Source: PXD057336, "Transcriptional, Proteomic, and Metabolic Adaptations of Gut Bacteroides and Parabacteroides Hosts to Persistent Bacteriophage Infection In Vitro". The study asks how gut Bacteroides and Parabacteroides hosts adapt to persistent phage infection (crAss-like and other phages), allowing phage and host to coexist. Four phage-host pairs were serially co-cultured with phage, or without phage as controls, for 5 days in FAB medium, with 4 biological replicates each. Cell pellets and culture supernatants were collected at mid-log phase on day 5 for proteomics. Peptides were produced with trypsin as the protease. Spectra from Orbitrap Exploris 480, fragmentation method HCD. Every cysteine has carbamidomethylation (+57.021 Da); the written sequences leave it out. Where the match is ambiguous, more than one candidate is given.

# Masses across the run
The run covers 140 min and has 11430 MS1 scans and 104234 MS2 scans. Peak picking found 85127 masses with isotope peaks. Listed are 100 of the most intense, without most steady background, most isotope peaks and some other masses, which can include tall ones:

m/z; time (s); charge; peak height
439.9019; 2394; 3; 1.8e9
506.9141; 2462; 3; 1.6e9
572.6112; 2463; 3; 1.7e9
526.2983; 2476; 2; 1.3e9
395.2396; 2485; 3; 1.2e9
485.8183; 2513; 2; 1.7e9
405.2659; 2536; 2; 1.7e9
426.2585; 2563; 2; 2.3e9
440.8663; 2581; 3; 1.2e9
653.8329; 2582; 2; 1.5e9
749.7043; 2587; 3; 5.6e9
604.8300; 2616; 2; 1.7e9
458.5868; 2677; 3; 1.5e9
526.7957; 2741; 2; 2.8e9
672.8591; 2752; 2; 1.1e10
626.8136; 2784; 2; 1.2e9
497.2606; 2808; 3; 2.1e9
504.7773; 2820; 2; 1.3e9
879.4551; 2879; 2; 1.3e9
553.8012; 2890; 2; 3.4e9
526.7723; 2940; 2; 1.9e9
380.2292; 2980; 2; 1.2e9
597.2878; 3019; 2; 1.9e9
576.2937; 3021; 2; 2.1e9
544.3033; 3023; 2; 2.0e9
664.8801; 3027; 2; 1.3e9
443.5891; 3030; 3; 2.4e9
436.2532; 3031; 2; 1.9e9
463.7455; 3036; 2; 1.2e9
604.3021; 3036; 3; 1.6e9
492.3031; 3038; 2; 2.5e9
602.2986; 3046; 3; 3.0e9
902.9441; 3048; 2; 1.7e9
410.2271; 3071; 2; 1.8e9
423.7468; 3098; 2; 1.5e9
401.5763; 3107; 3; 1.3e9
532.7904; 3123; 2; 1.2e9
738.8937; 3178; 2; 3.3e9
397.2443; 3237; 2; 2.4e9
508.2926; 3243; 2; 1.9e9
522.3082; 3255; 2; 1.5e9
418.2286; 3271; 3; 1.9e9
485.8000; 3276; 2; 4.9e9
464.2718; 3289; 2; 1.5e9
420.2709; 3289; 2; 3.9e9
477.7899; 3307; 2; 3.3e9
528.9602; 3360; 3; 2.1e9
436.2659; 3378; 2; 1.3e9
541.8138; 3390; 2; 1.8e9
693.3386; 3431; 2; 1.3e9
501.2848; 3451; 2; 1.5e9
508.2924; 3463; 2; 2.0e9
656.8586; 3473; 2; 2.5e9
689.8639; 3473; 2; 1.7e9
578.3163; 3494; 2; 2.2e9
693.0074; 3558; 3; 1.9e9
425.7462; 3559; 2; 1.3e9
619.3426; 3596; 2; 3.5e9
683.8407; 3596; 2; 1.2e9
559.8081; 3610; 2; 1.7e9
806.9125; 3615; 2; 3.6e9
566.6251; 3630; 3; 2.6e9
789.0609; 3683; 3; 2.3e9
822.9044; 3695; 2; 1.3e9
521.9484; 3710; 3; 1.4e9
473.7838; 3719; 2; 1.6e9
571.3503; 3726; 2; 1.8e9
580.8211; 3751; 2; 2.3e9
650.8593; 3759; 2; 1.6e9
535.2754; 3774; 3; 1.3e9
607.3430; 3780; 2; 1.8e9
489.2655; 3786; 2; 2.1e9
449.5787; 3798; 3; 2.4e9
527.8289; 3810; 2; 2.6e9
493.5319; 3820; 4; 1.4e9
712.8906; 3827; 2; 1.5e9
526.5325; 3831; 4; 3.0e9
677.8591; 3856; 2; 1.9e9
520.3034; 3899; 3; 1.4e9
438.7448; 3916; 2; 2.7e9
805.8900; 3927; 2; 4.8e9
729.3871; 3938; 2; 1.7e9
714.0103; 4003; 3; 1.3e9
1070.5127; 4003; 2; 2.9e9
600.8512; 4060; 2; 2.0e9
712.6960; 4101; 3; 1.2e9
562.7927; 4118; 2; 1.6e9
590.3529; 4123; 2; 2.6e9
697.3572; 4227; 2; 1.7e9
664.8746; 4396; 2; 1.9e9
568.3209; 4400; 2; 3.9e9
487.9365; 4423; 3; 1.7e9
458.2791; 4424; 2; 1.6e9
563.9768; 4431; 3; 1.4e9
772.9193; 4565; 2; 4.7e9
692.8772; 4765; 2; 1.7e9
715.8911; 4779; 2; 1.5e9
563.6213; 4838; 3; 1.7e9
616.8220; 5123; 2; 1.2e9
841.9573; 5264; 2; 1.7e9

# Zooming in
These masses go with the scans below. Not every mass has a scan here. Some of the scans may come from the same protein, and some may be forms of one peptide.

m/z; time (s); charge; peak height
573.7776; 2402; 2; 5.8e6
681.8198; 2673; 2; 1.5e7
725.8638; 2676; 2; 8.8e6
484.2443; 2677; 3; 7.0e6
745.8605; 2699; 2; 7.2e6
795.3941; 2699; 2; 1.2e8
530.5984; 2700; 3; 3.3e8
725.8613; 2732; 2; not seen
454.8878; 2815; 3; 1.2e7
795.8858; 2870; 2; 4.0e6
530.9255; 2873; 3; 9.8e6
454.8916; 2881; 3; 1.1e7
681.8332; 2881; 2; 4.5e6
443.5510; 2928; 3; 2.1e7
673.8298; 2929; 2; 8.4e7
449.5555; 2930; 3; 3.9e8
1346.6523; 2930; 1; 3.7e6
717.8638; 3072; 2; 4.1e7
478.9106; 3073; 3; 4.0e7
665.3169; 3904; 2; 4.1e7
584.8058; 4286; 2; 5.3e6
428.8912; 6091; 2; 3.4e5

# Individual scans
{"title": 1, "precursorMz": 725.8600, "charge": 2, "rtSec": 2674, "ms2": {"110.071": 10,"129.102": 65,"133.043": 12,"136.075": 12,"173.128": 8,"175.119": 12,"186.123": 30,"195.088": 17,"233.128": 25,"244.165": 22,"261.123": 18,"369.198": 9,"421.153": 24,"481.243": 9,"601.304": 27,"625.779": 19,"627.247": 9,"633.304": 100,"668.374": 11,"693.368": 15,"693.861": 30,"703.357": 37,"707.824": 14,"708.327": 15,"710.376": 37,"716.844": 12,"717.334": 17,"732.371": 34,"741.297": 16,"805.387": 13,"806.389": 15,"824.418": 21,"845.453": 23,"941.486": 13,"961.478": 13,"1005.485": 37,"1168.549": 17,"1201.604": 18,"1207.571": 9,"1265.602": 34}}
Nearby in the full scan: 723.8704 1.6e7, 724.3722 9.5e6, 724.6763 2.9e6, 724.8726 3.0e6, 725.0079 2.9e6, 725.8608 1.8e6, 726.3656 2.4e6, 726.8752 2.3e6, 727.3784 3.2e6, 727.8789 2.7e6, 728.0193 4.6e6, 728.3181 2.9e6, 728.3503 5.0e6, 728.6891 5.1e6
Match: GKPYCIGIM[+15.9949]GNPK (high)
Protein: Insulinase (Peptidase family M16) (BILFYP9_01162, A0A6N2SL58, Bacteroides intestinalis)
Peak annotations:
129.102  y1-H2O
133.043  imm(C(cam))
136.075  imm(Y)
186.123  b2
244.165  y2
421.153  PYC internal
601.304  y11-CH4SO^2
633.304  y11^2
668.374  y7-CH4SO
693.861  p-CH4SO^2
732.371  y7
845.453  y8
941.486  y9-CH4SO
1005.485  y9
1168.549  y10
1201.604  y11-CH4SO
1265.602  y11

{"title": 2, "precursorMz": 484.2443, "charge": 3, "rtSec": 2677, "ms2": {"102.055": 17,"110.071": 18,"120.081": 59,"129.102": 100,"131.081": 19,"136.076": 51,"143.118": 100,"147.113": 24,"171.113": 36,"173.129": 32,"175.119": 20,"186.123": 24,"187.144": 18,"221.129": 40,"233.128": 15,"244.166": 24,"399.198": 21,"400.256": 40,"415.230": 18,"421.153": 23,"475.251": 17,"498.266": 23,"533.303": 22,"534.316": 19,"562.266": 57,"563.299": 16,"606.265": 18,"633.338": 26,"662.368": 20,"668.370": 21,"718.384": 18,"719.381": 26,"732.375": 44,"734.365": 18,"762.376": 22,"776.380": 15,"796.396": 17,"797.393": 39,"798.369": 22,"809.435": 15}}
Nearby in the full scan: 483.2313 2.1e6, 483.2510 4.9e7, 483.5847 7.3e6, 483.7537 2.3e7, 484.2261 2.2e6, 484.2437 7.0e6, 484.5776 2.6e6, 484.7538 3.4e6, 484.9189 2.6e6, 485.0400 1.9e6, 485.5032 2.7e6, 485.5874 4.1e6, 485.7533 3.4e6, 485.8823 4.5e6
The same neutral mass as scan 1, at another charge and at about the same time. Shared peaks include scan 1's b2, y2 and y7.
Match: GKPYCIGIM[+15.9949]GNPK (high)
Protein: Insulinase (Peptidase family M16) (BILFYP9_01162, A0A6N2SL58, Bacteroides intestinalis)
Peak annotations:
129.102  y1-H2O
136.076  imm(Y)
147.113  y1
186.123  b2
244.166  y2
415.230  y4
421.153  PYC internal
498.266  y5-CH4SO
562.266  y5
606.265  b5
668.370  y7-CH4SO
732.375  y7
776.380  b7

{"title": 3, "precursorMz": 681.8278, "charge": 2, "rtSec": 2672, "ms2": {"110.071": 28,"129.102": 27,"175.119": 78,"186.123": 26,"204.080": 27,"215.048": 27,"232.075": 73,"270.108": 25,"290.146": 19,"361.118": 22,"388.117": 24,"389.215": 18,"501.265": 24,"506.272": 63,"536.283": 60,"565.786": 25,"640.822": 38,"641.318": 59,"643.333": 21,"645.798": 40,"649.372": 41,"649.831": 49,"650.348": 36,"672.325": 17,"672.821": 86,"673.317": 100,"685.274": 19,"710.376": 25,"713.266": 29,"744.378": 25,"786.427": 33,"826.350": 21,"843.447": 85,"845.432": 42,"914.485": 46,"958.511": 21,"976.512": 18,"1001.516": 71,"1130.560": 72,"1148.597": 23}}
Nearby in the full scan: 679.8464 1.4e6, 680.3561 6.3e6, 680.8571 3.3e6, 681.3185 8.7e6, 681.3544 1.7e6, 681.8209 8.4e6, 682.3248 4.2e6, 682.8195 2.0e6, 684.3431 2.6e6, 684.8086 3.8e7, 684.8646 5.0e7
Match: QEM[+15.9949]LTTHPSFR (high)
Protein: Insulinase (Peptidase family M16) (BILFYP9_01162, A0A6N2SL58, Bacteroides intestinalis)
Peak annotations:
110.071  imm(H)
175.119  y1
388.117  b3-NH3
506.272  y4
643.333  y5
649.831  p-CH4SO^2
672.821  p-H2O^2
673.317  p-NH3^2
744.378  y6
845.432  y7
958.511  y8

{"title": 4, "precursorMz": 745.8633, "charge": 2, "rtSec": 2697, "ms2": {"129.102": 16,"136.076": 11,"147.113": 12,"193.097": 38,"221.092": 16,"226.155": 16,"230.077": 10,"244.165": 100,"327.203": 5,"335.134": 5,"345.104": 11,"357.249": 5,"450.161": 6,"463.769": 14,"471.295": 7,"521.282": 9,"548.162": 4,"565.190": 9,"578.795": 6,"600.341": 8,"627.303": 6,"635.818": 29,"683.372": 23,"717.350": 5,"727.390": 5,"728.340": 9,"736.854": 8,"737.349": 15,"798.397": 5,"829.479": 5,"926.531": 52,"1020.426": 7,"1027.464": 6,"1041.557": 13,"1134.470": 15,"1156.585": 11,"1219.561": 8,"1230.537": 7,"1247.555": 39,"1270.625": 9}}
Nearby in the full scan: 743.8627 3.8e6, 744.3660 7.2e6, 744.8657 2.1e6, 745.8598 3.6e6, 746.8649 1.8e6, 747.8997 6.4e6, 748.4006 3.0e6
Match: GYNDDPTKENLPK (high)
Protein: Insulinase (Peptidase family M16) (BILFYP9_01162, A0A6N2SL58, Bacteroides intestinalis)
Peak annotations:
129.102  y1-H2O
136.076  imm(Y)
147.113  y1
193.097  a2
221.092  b2
226.155  y2-H2O
230.077  ND internal
244.165  y2
327.203  PTK internal
335.134  b3
345.104  NDD internal
357.249  y3
450.161  b4
463.769  y8^2
471.295  y4
521.282  y9^2
548.162  b5-NH3
565.190  b5
578.795  y10^2
600.341  y5
627.303  y11-NH3^2
635.818  y11^2
683.372  PTKENL internal
717.350  y12^2
736.854  p-H2O^2
737.349  p-NH3^2
829.479  y7
926.531  y8
1020.426  b9
1041.557  y9
1134.470  b10
1156.585  y10
1219.561  a11
1230.537  b11-NH3
1247.555  b11
1270.625  y11

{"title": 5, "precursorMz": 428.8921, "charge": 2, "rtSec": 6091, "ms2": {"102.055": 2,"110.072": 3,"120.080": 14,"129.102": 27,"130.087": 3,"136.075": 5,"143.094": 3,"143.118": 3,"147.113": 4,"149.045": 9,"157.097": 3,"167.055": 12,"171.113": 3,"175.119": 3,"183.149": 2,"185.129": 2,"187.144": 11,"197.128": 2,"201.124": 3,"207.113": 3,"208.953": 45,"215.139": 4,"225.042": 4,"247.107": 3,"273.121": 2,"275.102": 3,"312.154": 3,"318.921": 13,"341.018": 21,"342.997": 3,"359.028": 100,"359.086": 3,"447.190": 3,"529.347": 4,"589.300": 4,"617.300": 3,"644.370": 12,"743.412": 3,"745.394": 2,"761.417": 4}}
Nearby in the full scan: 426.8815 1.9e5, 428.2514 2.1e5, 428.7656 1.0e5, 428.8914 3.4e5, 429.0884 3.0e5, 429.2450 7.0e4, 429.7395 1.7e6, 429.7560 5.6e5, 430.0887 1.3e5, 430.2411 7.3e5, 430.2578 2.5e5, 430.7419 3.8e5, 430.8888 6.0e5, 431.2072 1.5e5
Match: not identified

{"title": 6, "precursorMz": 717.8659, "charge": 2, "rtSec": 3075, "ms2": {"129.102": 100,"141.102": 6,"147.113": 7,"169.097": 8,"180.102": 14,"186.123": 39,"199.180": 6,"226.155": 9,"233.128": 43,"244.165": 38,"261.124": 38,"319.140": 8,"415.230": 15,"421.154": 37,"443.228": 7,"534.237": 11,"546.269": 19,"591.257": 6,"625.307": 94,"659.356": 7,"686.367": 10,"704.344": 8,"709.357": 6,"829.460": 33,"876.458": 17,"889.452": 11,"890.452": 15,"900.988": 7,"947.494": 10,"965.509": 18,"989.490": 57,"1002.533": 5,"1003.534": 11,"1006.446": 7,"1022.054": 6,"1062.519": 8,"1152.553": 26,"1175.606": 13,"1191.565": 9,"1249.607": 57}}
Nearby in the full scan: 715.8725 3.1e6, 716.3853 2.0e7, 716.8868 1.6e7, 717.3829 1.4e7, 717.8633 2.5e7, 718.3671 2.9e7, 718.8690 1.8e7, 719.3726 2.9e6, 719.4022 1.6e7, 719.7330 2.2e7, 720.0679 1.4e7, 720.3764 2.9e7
Compared with scan 1, this peptide measures about 15.99 Da lighter. The peaks in common include scan 1's b2 and y2. Shifted by that mass, divided by the ion's charge: that scan's y8 to 829.460, y9 to 989.490, y10 to 1152.553, y11 to 1249.607, y11^2 to 625.307.
Match: GKPYCIGIMGNPK (high)
Protein: Insulinase (Peptidase family M16) (BILFYP9_01162, A0A6N2SL58, Bacteroides intestinalis)
Peak annotations:
129.102  y1-H2O
147.113  y1
169.097  b2-NH3
186.123  b2
226.155  y2-H2O
233.128  PY-CO internal
244.165  y2
261.124  PY internal
415.230  y4
421.154  PYC internal
534.237  PYCI internal
546.269  y5
591.257  PYCIG internal
625.307  y11^2
659.356  y6
704.344  PYCIGI internal
709.357  p-NH3^2
829.460  y8
889.452  b8
989.490  y9
1152.553  y10
1191.565  b11
1249.607  y11

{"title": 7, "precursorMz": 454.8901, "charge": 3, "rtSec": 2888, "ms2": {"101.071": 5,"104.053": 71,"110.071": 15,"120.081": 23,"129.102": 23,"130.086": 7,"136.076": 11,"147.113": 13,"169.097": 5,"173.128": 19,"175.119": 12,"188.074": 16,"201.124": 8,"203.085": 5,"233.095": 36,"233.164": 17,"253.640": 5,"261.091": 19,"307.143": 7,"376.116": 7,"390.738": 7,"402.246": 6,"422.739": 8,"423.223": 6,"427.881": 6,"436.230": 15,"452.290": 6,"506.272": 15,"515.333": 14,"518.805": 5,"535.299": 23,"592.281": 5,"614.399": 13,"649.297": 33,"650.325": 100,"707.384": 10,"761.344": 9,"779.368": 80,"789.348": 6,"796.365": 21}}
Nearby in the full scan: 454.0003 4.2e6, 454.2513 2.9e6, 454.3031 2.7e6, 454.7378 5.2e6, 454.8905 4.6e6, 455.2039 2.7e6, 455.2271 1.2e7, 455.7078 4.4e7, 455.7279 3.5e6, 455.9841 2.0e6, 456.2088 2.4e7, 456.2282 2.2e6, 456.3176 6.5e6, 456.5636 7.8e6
Match: QEM[+15.9949]LTTHPSFR (fairly high)
Protein: Insulinase (Peptidase family M16) (BILFYP9_01162, A0A6N2SL58, Bacteroides intestinalis)
Peak annotations:
101.071  a1
104.053  imm(M)
110.071  imm(H)
120.081  imm(F)
175.119  y1
253.640  y4^2
423.223  y7^2
506.272  y4
Probable co-eluting peptide: MEDVNFR, charge 2, m/z 455.71; its peaks: b2 261.091, b3 376.116, y3 436.230, y4 535.299, y5 650.325, y6 779.368

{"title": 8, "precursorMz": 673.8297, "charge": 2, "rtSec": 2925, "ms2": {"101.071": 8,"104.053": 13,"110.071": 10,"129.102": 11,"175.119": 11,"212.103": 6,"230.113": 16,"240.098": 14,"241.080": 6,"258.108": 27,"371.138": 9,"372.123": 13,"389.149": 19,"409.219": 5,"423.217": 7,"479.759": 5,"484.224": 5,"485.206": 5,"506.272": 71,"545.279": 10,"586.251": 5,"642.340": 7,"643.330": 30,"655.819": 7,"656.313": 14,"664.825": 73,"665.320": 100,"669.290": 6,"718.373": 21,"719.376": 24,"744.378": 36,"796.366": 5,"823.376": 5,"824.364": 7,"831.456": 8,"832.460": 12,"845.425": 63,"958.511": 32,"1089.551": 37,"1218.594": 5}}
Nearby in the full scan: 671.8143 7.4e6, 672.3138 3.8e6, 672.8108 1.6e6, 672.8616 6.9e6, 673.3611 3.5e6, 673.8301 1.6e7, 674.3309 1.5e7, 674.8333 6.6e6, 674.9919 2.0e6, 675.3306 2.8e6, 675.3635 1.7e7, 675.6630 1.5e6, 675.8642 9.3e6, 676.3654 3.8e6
Against scan 3, the neutral mass is about 16.00 Da lighter. Shared peaks include that scan's y1, y4, y5, y6, y7 and y8.
Match: QEMLTTHPSFR (high)
Protein: Insulinase (Peptidase family M16) (BILFYP9_01162, A0A6N2SL58, Bacteroides intestinalis)
Peak annotations:
101.071  a1
104.053  imm(M)
110.071  imm(H)
175.119  y1
230.113  a2
240.098  b2-H2O
241.080  b2-NH3
258.108  b2
371.138  b3-H2O
372.123  b3-NH3
389.149  b3
409.219  y3
423.217  y7^2
479.759  y8^2
484.224  b4-H2O
485.206  b4-NH3
506.272  y4
545.279  y9^2
586.251  b5-NH3
643.330  y5
664.825  p-H2O^2
665.320  p-NH3^2
744.378  y6
823.376  b7-H2O
824.364  b7-NH3
845.425  y7
958.511  y8
1089.551  y9
1218.594  y10

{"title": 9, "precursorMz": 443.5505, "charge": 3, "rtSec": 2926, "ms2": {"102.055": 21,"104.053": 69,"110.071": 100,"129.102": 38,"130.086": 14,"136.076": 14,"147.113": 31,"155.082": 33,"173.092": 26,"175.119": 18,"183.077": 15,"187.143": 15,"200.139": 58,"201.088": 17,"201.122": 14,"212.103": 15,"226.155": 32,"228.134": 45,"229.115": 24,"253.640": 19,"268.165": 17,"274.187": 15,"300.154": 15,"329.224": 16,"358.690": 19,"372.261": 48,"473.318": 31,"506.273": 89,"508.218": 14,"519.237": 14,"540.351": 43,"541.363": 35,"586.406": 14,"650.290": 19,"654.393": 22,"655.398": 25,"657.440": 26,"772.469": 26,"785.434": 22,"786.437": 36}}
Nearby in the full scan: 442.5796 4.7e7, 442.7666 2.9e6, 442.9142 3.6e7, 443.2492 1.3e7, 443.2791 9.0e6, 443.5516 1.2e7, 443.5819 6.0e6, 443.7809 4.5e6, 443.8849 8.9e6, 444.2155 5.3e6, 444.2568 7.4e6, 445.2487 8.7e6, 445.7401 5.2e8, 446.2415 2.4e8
Match: no peptide assigned

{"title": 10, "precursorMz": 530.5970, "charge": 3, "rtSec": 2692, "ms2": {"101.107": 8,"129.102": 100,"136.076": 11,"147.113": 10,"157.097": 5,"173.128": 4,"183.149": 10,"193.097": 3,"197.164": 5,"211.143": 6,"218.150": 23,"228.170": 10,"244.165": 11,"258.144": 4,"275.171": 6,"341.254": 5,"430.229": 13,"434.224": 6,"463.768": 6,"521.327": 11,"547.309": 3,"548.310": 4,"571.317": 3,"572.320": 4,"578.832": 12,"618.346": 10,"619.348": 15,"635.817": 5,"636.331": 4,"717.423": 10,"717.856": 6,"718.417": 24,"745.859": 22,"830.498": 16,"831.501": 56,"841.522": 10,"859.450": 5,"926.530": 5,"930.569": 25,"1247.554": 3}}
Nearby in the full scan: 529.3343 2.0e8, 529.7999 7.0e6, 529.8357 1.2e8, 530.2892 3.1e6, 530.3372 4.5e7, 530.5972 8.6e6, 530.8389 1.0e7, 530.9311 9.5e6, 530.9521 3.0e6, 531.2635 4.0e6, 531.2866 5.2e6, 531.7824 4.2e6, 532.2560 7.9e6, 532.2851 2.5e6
Compared with scan 4, this peptide measures about 99.06 Da heavier. The two peak together, so the shorter may have broken off the longer in the ion source. Recurring here: that scan's y1, y2, y8, y8^2 and y11^2.
Match: VGYNDDPTKENLPK (fairly high)
Protein: Insulinase (Peptidase family M16) (BILFYP9_01162, A0A6N2SL58, Bacteroides intestinalis)
Peak annotations:
101.107  imm(K)
129.102  a2
136.076  imm(Y)
147.113  y1
157.097  b2
244.165  y2
463.768  y8^2
635.817  y11^2
745.859  y13^2
926.530  y8
Probable co-eluting peptide: KVIVAITDAK, charge 2, m/z 529.33; its peaks: y2 218.150, b2 228.170, b3 341.254, y4 434.224, y5 547.309, y6 618.346, y8 830.498

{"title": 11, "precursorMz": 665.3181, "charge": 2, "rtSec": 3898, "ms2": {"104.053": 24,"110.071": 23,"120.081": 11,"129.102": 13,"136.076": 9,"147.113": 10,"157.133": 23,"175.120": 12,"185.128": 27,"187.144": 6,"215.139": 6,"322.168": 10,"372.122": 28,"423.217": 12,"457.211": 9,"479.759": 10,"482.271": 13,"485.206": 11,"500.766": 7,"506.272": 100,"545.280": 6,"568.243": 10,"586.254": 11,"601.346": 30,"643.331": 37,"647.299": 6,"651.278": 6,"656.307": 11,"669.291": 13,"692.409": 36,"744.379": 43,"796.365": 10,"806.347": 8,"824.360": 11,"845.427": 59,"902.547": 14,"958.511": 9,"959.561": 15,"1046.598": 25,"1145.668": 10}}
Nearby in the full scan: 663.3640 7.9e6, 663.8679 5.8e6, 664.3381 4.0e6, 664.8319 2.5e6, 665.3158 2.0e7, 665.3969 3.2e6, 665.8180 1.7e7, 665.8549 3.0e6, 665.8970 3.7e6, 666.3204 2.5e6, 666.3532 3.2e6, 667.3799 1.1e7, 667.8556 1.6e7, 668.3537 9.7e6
Compared with scan 8, the neutral mass is about 17.02 Da lighter. Recurring here: that scan's y4, y5, y6, y7, y7^2, y8, y8^2 and y9^2. Moved by the same mass: scan 8's b3 to 372.122.
Match: [-17.0265]-QEMLTTHPSFR (high)
Protein: Insulinase (Peptidase family M16) (BILFYP9_01162, A0A6N2SL58, Bacteroides intestinalis)
Peak annotations:
104.053  imm(M)
110.071  imm(H)
120.081  imm(F)
175.120  y1
187.144  LT-CO internal
215.139  LT internal
322.168  y5^2
372.122  b3
423.217  y7^2
457.211  a4
479.759  y8^2
485.206  b4
506.272  y4
545.280  y9^2
568.243  b5-H2O
586.254  b5
643.331  y5
656.307  p-H2O^2
669.291  b6-H2O
744.379  y6
796.365  a7
806.347  b7-H2O
824.360  b7
845.427  y7
958.511  y8

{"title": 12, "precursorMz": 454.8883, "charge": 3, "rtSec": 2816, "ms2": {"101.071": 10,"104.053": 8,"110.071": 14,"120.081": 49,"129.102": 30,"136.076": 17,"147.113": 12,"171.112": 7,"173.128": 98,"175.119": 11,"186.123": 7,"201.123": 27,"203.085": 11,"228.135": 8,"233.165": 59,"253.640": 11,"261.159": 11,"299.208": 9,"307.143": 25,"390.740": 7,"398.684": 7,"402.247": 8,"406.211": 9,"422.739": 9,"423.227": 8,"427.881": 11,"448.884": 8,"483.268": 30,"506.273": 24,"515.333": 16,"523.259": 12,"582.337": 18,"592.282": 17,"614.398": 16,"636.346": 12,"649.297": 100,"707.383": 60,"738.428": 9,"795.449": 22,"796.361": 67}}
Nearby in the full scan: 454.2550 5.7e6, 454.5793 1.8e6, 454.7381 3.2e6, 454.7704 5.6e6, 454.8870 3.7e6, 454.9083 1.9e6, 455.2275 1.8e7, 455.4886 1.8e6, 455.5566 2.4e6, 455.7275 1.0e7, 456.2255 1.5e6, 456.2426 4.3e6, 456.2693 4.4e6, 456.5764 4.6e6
Same precursor as scan 7. Recurring here: that scan's y1, y4 and y4^2.
Match: QEM[+15.9949]LTTHPSFR (low)
Protein: Insulinase (Peptidase family M16) (BILFYP9_01162, A0A6N2SL58, Bacteroides intestinalis), if the peptide is right
Peak annotations:
101.071  a1
104.053  imm(M)
110.071  imm(H)
120.081  imm(F)
175.119  y1
253.640  y4^2
448.884  p-H2O^3
506.273  y4
Probable co-eluting peptide: LGGVVPNPR, charge 2, m/z 454.77; its peaks: b2 171.112, b3 228.135, y4 483.268, y5 582.337, y7 738.428, y8 795.449

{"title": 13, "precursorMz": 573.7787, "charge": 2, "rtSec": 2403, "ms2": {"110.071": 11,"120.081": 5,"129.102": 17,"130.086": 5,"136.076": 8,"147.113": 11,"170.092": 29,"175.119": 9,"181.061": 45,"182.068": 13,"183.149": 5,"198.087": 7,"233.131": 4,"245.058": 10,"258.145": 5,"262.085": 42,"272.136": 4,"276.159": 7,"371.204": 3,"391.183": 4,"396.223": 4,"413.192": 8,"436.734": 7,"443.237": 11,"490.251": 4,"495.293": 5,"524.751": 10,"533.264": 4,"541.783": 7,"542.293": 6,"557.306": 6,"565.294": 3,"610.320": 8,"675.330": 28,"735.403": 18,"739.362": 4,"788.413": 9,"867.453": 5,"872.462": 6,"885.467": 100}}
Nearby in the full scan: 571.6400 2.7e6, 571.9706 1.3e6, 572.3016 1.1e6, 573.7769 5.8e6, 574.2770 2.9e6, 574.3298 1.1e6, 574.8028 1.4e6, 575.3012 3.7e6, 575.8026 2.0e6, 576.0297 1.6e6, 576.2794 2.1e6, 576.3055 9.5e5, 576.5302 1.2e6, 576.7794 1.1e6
Match: NM[+15.9949]PIGQVDEK (high)
Protein: Insulinase (Peptidase family M16) (BILFYP9_01162, A0A6N2SL58, Bacteroides intestinalis)
Peak annotations:
129.102  y1-H2O
130.086  y1-NH3
147.113  y1
198.087  b2-CH4SO
245.058  b2-NH3
258.145  y2-H2O
262.085  b2
391.183  y3
396.223  PIGQ internal
443.237  y8^2
490.251  y4
495.293  PIGQV internal
610.320  PIGQVD internal
675.330  y6
788.413  y7
867.453  y8-H2O
885.467  y8

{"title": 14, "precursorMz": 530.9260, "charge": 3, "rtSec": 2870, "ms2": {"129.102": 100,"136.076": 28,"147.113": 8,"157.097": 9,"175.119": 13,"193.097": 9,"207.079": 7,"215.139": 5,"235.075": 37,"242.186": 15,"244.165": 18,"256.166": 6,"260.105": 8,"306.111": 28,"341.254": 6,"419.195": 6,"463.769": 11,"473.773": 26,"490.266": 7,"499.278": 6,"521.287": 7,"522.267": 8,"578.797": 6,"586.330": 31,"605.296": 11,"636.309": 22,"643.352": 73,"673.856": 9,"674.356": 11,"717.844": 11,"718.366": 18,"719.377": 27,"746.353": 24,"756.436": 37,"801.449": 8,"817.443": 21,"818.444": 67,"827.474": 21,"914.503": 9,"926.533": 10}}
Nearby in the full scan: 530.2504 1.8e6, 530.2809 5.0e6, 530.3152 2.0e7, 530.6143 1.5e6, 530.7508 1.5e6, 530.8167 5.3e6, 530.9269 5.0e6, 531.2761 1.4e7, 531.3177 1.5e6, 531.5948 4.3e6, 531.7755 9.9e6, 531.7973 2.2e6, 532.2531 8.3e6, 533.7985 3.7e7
Against scan 10, the neutral mass is about 0.99 Da heavier. Recurring here: that scan's b2, y1, y2, y8 and y8^2. Moved by the same mass, divided by the ion's charge: scan 10's y11^2 to 636.309, y13^2 to 746.353.
Match: VGYN[+0.9840]DDPTKENLPK (high)
Protein: Insulinase (Peptidase family M16) (BILFYP9_01162, A0A6N2SL58, Bacteroides intestinalis)
Peak annotations:
129.102  a2
136.076  imm(Y)
147.113  y1
157.097  b2
244.165  y2
463.769  y8^2
521.287  y9^2
578.797  y10^2
636.309  y11^2
717.844  y12^2
746.353  y13^2
926.533  y8

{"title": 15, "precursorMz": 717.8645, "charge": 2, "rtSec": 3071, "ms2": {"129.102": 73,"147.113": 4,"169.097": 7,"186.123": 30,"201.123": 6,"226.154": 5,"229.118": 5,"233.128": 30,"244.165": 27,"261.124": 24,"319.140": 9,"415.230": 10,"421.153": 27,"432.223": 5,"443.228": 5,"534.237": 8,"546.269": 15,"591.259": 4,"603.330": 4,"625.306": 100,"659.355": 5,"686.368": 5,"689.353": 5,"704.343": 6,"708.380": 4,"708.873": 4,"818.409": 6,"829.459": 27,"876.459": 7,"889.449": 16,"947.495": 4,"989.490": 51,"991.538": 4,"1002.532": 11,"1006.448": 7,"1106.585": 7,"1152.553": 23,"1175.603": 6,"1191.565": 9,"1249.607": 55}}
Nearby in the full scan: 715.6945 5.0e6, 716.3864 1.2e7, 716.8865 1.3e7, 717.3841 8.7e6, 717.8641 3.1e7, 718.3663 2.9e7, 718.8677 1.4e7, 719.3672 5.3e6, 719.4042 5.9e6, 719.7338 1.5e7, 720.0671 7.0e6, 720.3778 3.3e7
The same precursor as scan 6 and at about the same time. The peaks in common include scan 6's y4, y5, y6, y8, y9, y10, y11 and y11^2.
Match: GKPYCIGIMGNPK (high)
Protein: Insulinase (Peptidase family M16) (BILFYP9_01162, A0A6N2SL58, Bacteroides intestinalis)
Peak annotations:
129.102  y1-H2O
147.113  y1
169.097  b2-NH3
186.123  b2
226.154  y2-H2O
233.128  PY-CO internal
244.165  y2
261.124  PY internal
415.230  y4
421.153  PYC internal
534.237  PYCI internal
546.269  y5
591.259  PYCIG internal
625.306  y11^2
659.355  y6
689.353  y12^2
704.343  PYCIGI internal
829.459  y8
989.490  y9
1152.553  y10
1191.565  b11
1249.607  y11

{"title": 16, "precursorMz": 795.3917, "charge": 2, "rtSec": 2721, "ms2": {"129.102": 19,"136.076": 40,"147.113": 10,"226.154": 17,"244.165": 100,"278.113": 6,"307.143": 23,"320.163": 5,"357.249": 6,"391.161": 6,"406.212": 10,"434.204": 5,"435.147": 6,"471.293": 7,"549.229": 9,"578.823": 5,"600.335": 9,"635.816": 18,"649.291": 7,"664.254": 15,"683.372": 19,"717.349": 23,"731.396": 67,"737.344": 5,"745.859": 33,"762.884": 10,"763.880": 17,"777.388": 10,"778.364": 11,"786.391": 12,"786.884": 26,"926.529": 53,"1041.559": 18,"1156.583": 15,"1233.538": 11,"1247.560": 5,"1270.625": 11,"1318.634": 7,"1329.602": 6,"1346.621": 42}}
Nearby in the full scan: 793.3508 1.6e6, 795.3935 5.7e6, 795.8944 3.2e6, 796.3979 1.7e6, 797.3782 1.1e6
Same neutral mass as scan 10, in a different charge state and at about the same time. The peaks in common include scan 10's y1, y2, y8, y11^2 and y13^2.
Match: VGYNDDPTKENLPK (high)
Protein: Insulinase (Peptidase family M16) (BILFYP9_01162, A0A6N2SL58, Bacteroides intestinalis)
Peak annotations:
129.102  a2
136.076  imm(Y)
147.113  y1
226.154  y2-H2O
244.165  y2
278.113  YN internal
320.163  b3
357.249  y3
434.204  b4
471.293  y4
549.229  b5
600.335  y5
635.816  y11^2
664.254  b6
683.372  PTKENL internal
717.349  y12^2
737.344  y13-NH3^2
745.859  y13^2
786.391  p-H2O^2
786.884  p-NH3^2
926.529  y8
1041.559  y9
1156.583  y10
1233.538  b11
1270.625  y11
1318.634  a12
1329.602  b12-NH3
1346.621  b12

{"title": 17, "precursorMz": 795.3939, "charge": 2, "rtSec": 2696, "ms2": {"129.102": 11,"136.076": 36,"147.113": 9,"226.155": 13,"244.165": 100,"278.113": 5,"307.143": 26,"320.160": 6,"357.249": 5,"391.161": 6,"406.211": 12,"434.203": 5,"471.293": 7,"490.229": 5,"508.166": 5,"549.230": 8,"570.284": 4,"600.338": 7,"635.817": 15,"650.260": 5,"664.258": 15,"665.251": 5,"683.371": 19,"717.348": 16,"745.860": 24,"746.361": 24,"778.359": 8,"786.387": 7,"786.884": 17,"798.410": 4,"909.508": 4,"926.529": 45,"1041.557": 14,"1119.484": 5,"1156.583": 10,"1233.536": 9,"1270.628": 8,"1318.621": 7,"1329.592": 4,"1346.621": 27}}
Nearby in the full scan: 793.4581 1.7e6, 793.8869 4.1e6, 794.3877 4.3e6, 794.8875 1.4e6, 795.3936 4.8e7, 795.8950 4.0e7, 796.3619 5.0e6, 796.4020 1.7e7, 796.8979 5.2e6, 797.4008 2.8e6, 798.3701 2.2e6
The same neutral mass as scan 10, at another charge and at about the same time. Shared peaks include that scan's y1, y2, y8, y11^2 and y13^2.
Match: VGYNDDPTKENLPK (high)
Protein: Insulinase (Peptidase family M16) (BILFYP9_01162, A0A6N2SL58, Bacteroides intestinalis)
Peak annotations:
129.102  a2
136.076  imm(Y)
147.113  y1
226.155  y2-H2O
244.165  y2
278.113  YN internal
320.160  b3
357.249  y3
406.211  a4
434.203  b4
471.293  y4
508.166  YNDD internal
549.230  b5
570.284  y10-NH3^2
600.338  y5
635.817  y11^2
664.258  b6
683.371  PTKENL internal
717.348  y12^2
745.860  y13^2
746.361  y13^2 iso1
786.387  p-H2O^2
786.884  p-NH3^2
909.508  y8-NH3
926.529  y8
1041.557  y9
1156.583  y10
1233.536  b11
1270.628  y11
1318.621  a12
1329.592  b12-NH3
1346.621  b12

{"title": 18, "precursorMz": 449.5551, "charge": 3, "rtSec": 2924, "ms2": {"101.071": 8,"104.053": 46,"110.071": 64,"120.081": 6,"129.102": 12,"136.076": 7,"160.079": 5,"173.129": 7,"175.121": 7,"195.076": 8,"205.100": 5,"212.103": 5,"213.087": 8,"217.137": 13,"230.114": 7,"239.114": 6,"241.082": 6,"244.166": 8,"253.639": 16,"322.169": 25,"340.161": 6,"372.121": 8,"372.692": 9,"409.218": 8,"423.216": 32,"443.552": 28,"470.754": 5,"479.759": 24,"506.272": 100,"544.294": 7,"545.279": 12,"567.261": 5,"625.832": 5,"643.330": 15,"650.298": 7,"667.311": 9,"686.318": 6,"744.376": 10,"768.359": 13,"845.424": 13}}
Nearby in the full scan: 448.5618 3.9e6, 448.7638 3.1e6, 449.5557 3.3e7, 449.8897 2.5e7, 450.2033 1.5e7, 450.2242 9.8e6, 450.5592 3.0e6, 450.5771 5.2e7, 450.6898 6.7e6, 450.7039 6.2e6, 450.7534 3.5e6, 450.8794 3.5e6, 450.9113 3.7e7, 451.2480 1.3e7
The same neutral mass as scan 8, at another charge and at about the same time. Recurring here: that scan's y3, y4, y5, y6, y7, y7^2, y8^2 and y9^2.
Match: QEMLTTHPSFR (high)
Protein: Insulinase (Peptidase family M16) (BILFYP9_01162, A0A6N2SL58, Bacteroides intestinalis)
Peak annotations:
101.071  a1
104.053  imm(M)
110.071  imm(H)
120.081  imm(F)
175.121  y1
230.114  a2
239.114  TH internal
241.082  b2-NH3
253.639  y4^2
322.169  y5^2
340.161  TTH internal
372.121  b3-NH3
372.692  y6^2
409.218  y3
423.216  y7^2
443.552  p-H2O^3
470.754  y8-H2O^2
479.759  y8^2
506.272  y4
545.279  y9^2
643.330  y5
686.318  b6-H2O
744.376  y6
845.424  y7

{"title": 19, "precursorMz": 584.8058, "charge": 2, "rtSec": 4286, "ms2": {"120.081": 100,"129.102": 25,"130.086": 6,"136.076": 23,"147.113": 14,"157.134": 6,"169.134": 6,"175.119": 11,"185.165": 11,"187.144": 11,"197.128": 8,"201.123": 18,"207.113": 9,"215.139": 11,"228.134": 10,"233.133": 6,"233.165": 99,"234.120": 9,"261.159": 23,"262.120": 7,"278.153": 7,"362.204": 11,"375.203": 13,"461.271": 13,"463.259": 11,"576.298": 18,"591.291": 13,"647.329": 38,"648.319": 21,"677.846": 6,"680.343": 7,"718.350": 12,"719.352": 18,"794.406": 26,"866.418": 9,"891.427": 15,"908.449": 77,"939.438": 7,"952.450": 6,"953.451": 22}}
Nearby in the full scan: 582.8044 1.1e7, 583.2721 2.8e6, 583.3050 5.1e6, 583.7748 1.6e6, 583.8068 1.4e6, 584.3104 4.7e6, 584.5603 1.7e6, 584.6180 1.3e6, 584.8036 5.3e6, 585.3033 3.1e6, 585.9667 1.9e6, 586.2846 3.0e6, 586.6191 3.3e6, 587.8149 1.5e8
Match: FINFADVQSK (high)
Protein: Insulinase (Peptidase family M16) (BILFYP9_01162, A0A6N2SL58, Bacteroides intestinalis)
Peak annotations:
120.081  imm(F)
129.102  y1-H2O
130.086  y1-NH3
147.113  y1
228.134  IN internal
233.165  a2
261.159  b2
262.120  NF internal
362.204  y3
375.203  b3
461.271  y4
576.298  y5
647.329  y6
794.406  y7
891.427  y8-NH3
908.449  y8

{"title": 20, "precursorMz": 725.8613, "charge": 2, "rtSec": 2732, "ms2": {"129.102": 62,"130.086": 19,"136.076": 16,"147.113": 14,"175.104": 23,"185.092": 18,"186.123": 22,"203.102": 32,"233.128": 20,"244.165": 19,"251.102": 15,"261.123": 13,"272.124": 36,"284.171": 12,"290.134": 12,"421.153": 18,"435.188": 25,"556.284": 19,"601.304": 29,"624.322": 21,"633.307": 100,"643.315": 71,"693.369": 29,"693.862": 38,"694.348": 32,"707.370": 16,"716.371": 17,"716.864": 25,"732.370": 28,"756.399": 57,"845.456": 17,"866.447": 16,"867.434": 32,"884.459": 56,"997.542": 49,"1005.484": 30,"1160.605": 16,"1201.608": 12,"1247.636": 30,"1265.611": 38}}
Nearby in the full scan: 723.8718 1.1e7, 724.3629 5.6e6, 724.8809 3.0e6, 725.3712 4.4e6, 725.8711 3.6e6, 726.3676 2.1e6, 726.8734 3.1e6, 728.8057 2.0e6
The same precursor as scan 1. Shared peaks include that scan's b2, y2, y7, y8, y9, y11 and y11^2.
Match: GKPYCIGIM[+15.9949]GNPK (high)
Protein: Insulinase (Peptidase family M16) (BILFYP9_01162, A0A6N2SL58, Bacteroides intestinalis)
Peak annotations:
129.102  y1-H2O
130.086  y1-NH3
136.076  imm(Y)
147.113  y1
186.123  b2
244.165  y2
421.153  PYC internal
601.304  y11-CH4SO^2
633.307  y11^2
693.862  p-CH4SO^2
716.864  p-H2O^2
732.370  y7
845.456  y8
1005.484  y9
1201.608  y11-CH4SO
1265.611  y11
Probable co-eluting peptide: TTSYIQISTGNHK, charge 2, m/z 725.37; its peaks: b2 203.102, y2 284.171, b3 290.134, y5 556.284, y6 643.315, y7 756.399, y8 884.459, y9 997.542, y10 1160.605, y11 1247.636

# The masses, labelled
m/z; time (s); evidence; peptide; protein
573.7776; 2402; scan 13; NM[+15.9949]PIGQVDEK; Insulinase (Peptidase family M16) (A0A6N2SL58)
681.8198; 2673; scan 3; QEM[+15.9949]LTTHPSFR; Insulinase (Peptidase family M16) (A0A6N2SL58)
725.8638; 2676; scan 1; GKPYCIGIM[+15.9949]GNPK; Insulinase (Peptidase family M16) (A0A6N2SL58)
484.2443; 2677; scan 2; GKPYCIGIM[+15.9949]GNPK; Insulinase (Peptidase family M16) (A0A6N2SL58)
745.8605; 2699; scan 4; GYNDDPTKENLPK; Insulinase (Peptidase family M16) (A0A6N2SL58)
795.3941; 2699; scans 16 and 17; VGYNDDPTKENLPK; Insulinase (Peptidase family M16) (A0A6N2SL58)
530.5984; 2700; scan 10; VGYNDDPTKENLPK; Insulinase (Peptidase family M16) (A0A6N2SL58)
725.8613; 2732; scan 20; GKPYCIGIM[+15.9949]GNPK; Insulinase (Peptidase family M16) (A0A6N2SL58)
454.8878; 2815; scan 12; QEM[+15.9949]LTTHPSFR (uncertain); Insulinase (Peptidase family M16) (A0A6N2SL58), if the peptide is right
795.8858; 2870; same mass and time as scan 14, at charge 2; VGYN[+0.9840]DDPTKENLPK; Insulinase (Peptidase family M16) (A0A6N2SL58)
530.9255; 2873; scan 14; VGYN[+0.9840]DDPTKENLPK; Insulinase (Peptidase family M16) (A0A6N2SL58)
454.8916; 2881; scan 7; QEM[+15.9949]LTTHPSFR; Insulinase (Peptidase family M16) (A0A6N2SL58)
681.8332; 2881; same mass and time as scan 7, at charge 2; QEM[+15.9949]LTTHPSFR; Insulinase (Peptidase family M16) (A0A6N2SL58)
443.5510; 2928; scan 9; no label; -
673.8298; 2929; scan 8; QEMLTTHPSFR; Insulinase (Peptidase family M16) (A0A6N2SL58)
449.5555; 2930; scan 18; QEMLTTHPSFR; Insulinase (Peptidase family M16) (A0A6N2SL58)
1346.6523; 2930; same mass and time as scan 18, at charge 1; QEMLTTHPSFR; Insulinase (Peptidase family M16) (A0A6N2SL58)
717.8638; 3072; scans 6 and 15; GKPYCIGIMGNPK; Insulinase (Peptidase family M16) (A0A6N2SL58)
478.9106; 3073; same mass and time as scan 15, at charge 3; GKPYCIGIMGNPK; Insulinase (Peptidase family M16) (A0A6N2SL58)
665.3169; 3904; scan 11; [-17.0265]-QEMLTTHPSFR; Insulinase (Peptidase family M16) (A0A6N2SL58)
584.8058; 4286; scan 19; FINFADVQSK; Insulinase (Peptidase family M16) (A0A6N2SL58)
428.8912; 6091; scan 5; no label; -

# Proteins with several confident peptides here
- Scans 1, 2, 3, 4, 6, 7, 8, 10, 11, 13, 14, 15, 16, 17, 18, 19 and 20: 6 peptides of Insulinase (Peptidase family M16) (BILFYP9_01162, A0A6N2SL58, Bacteroides intestinalis). These scans cover residues 516-535, 871-881, 893-906 and 925-937 of its 966 residues. Scan 12 may belong here too.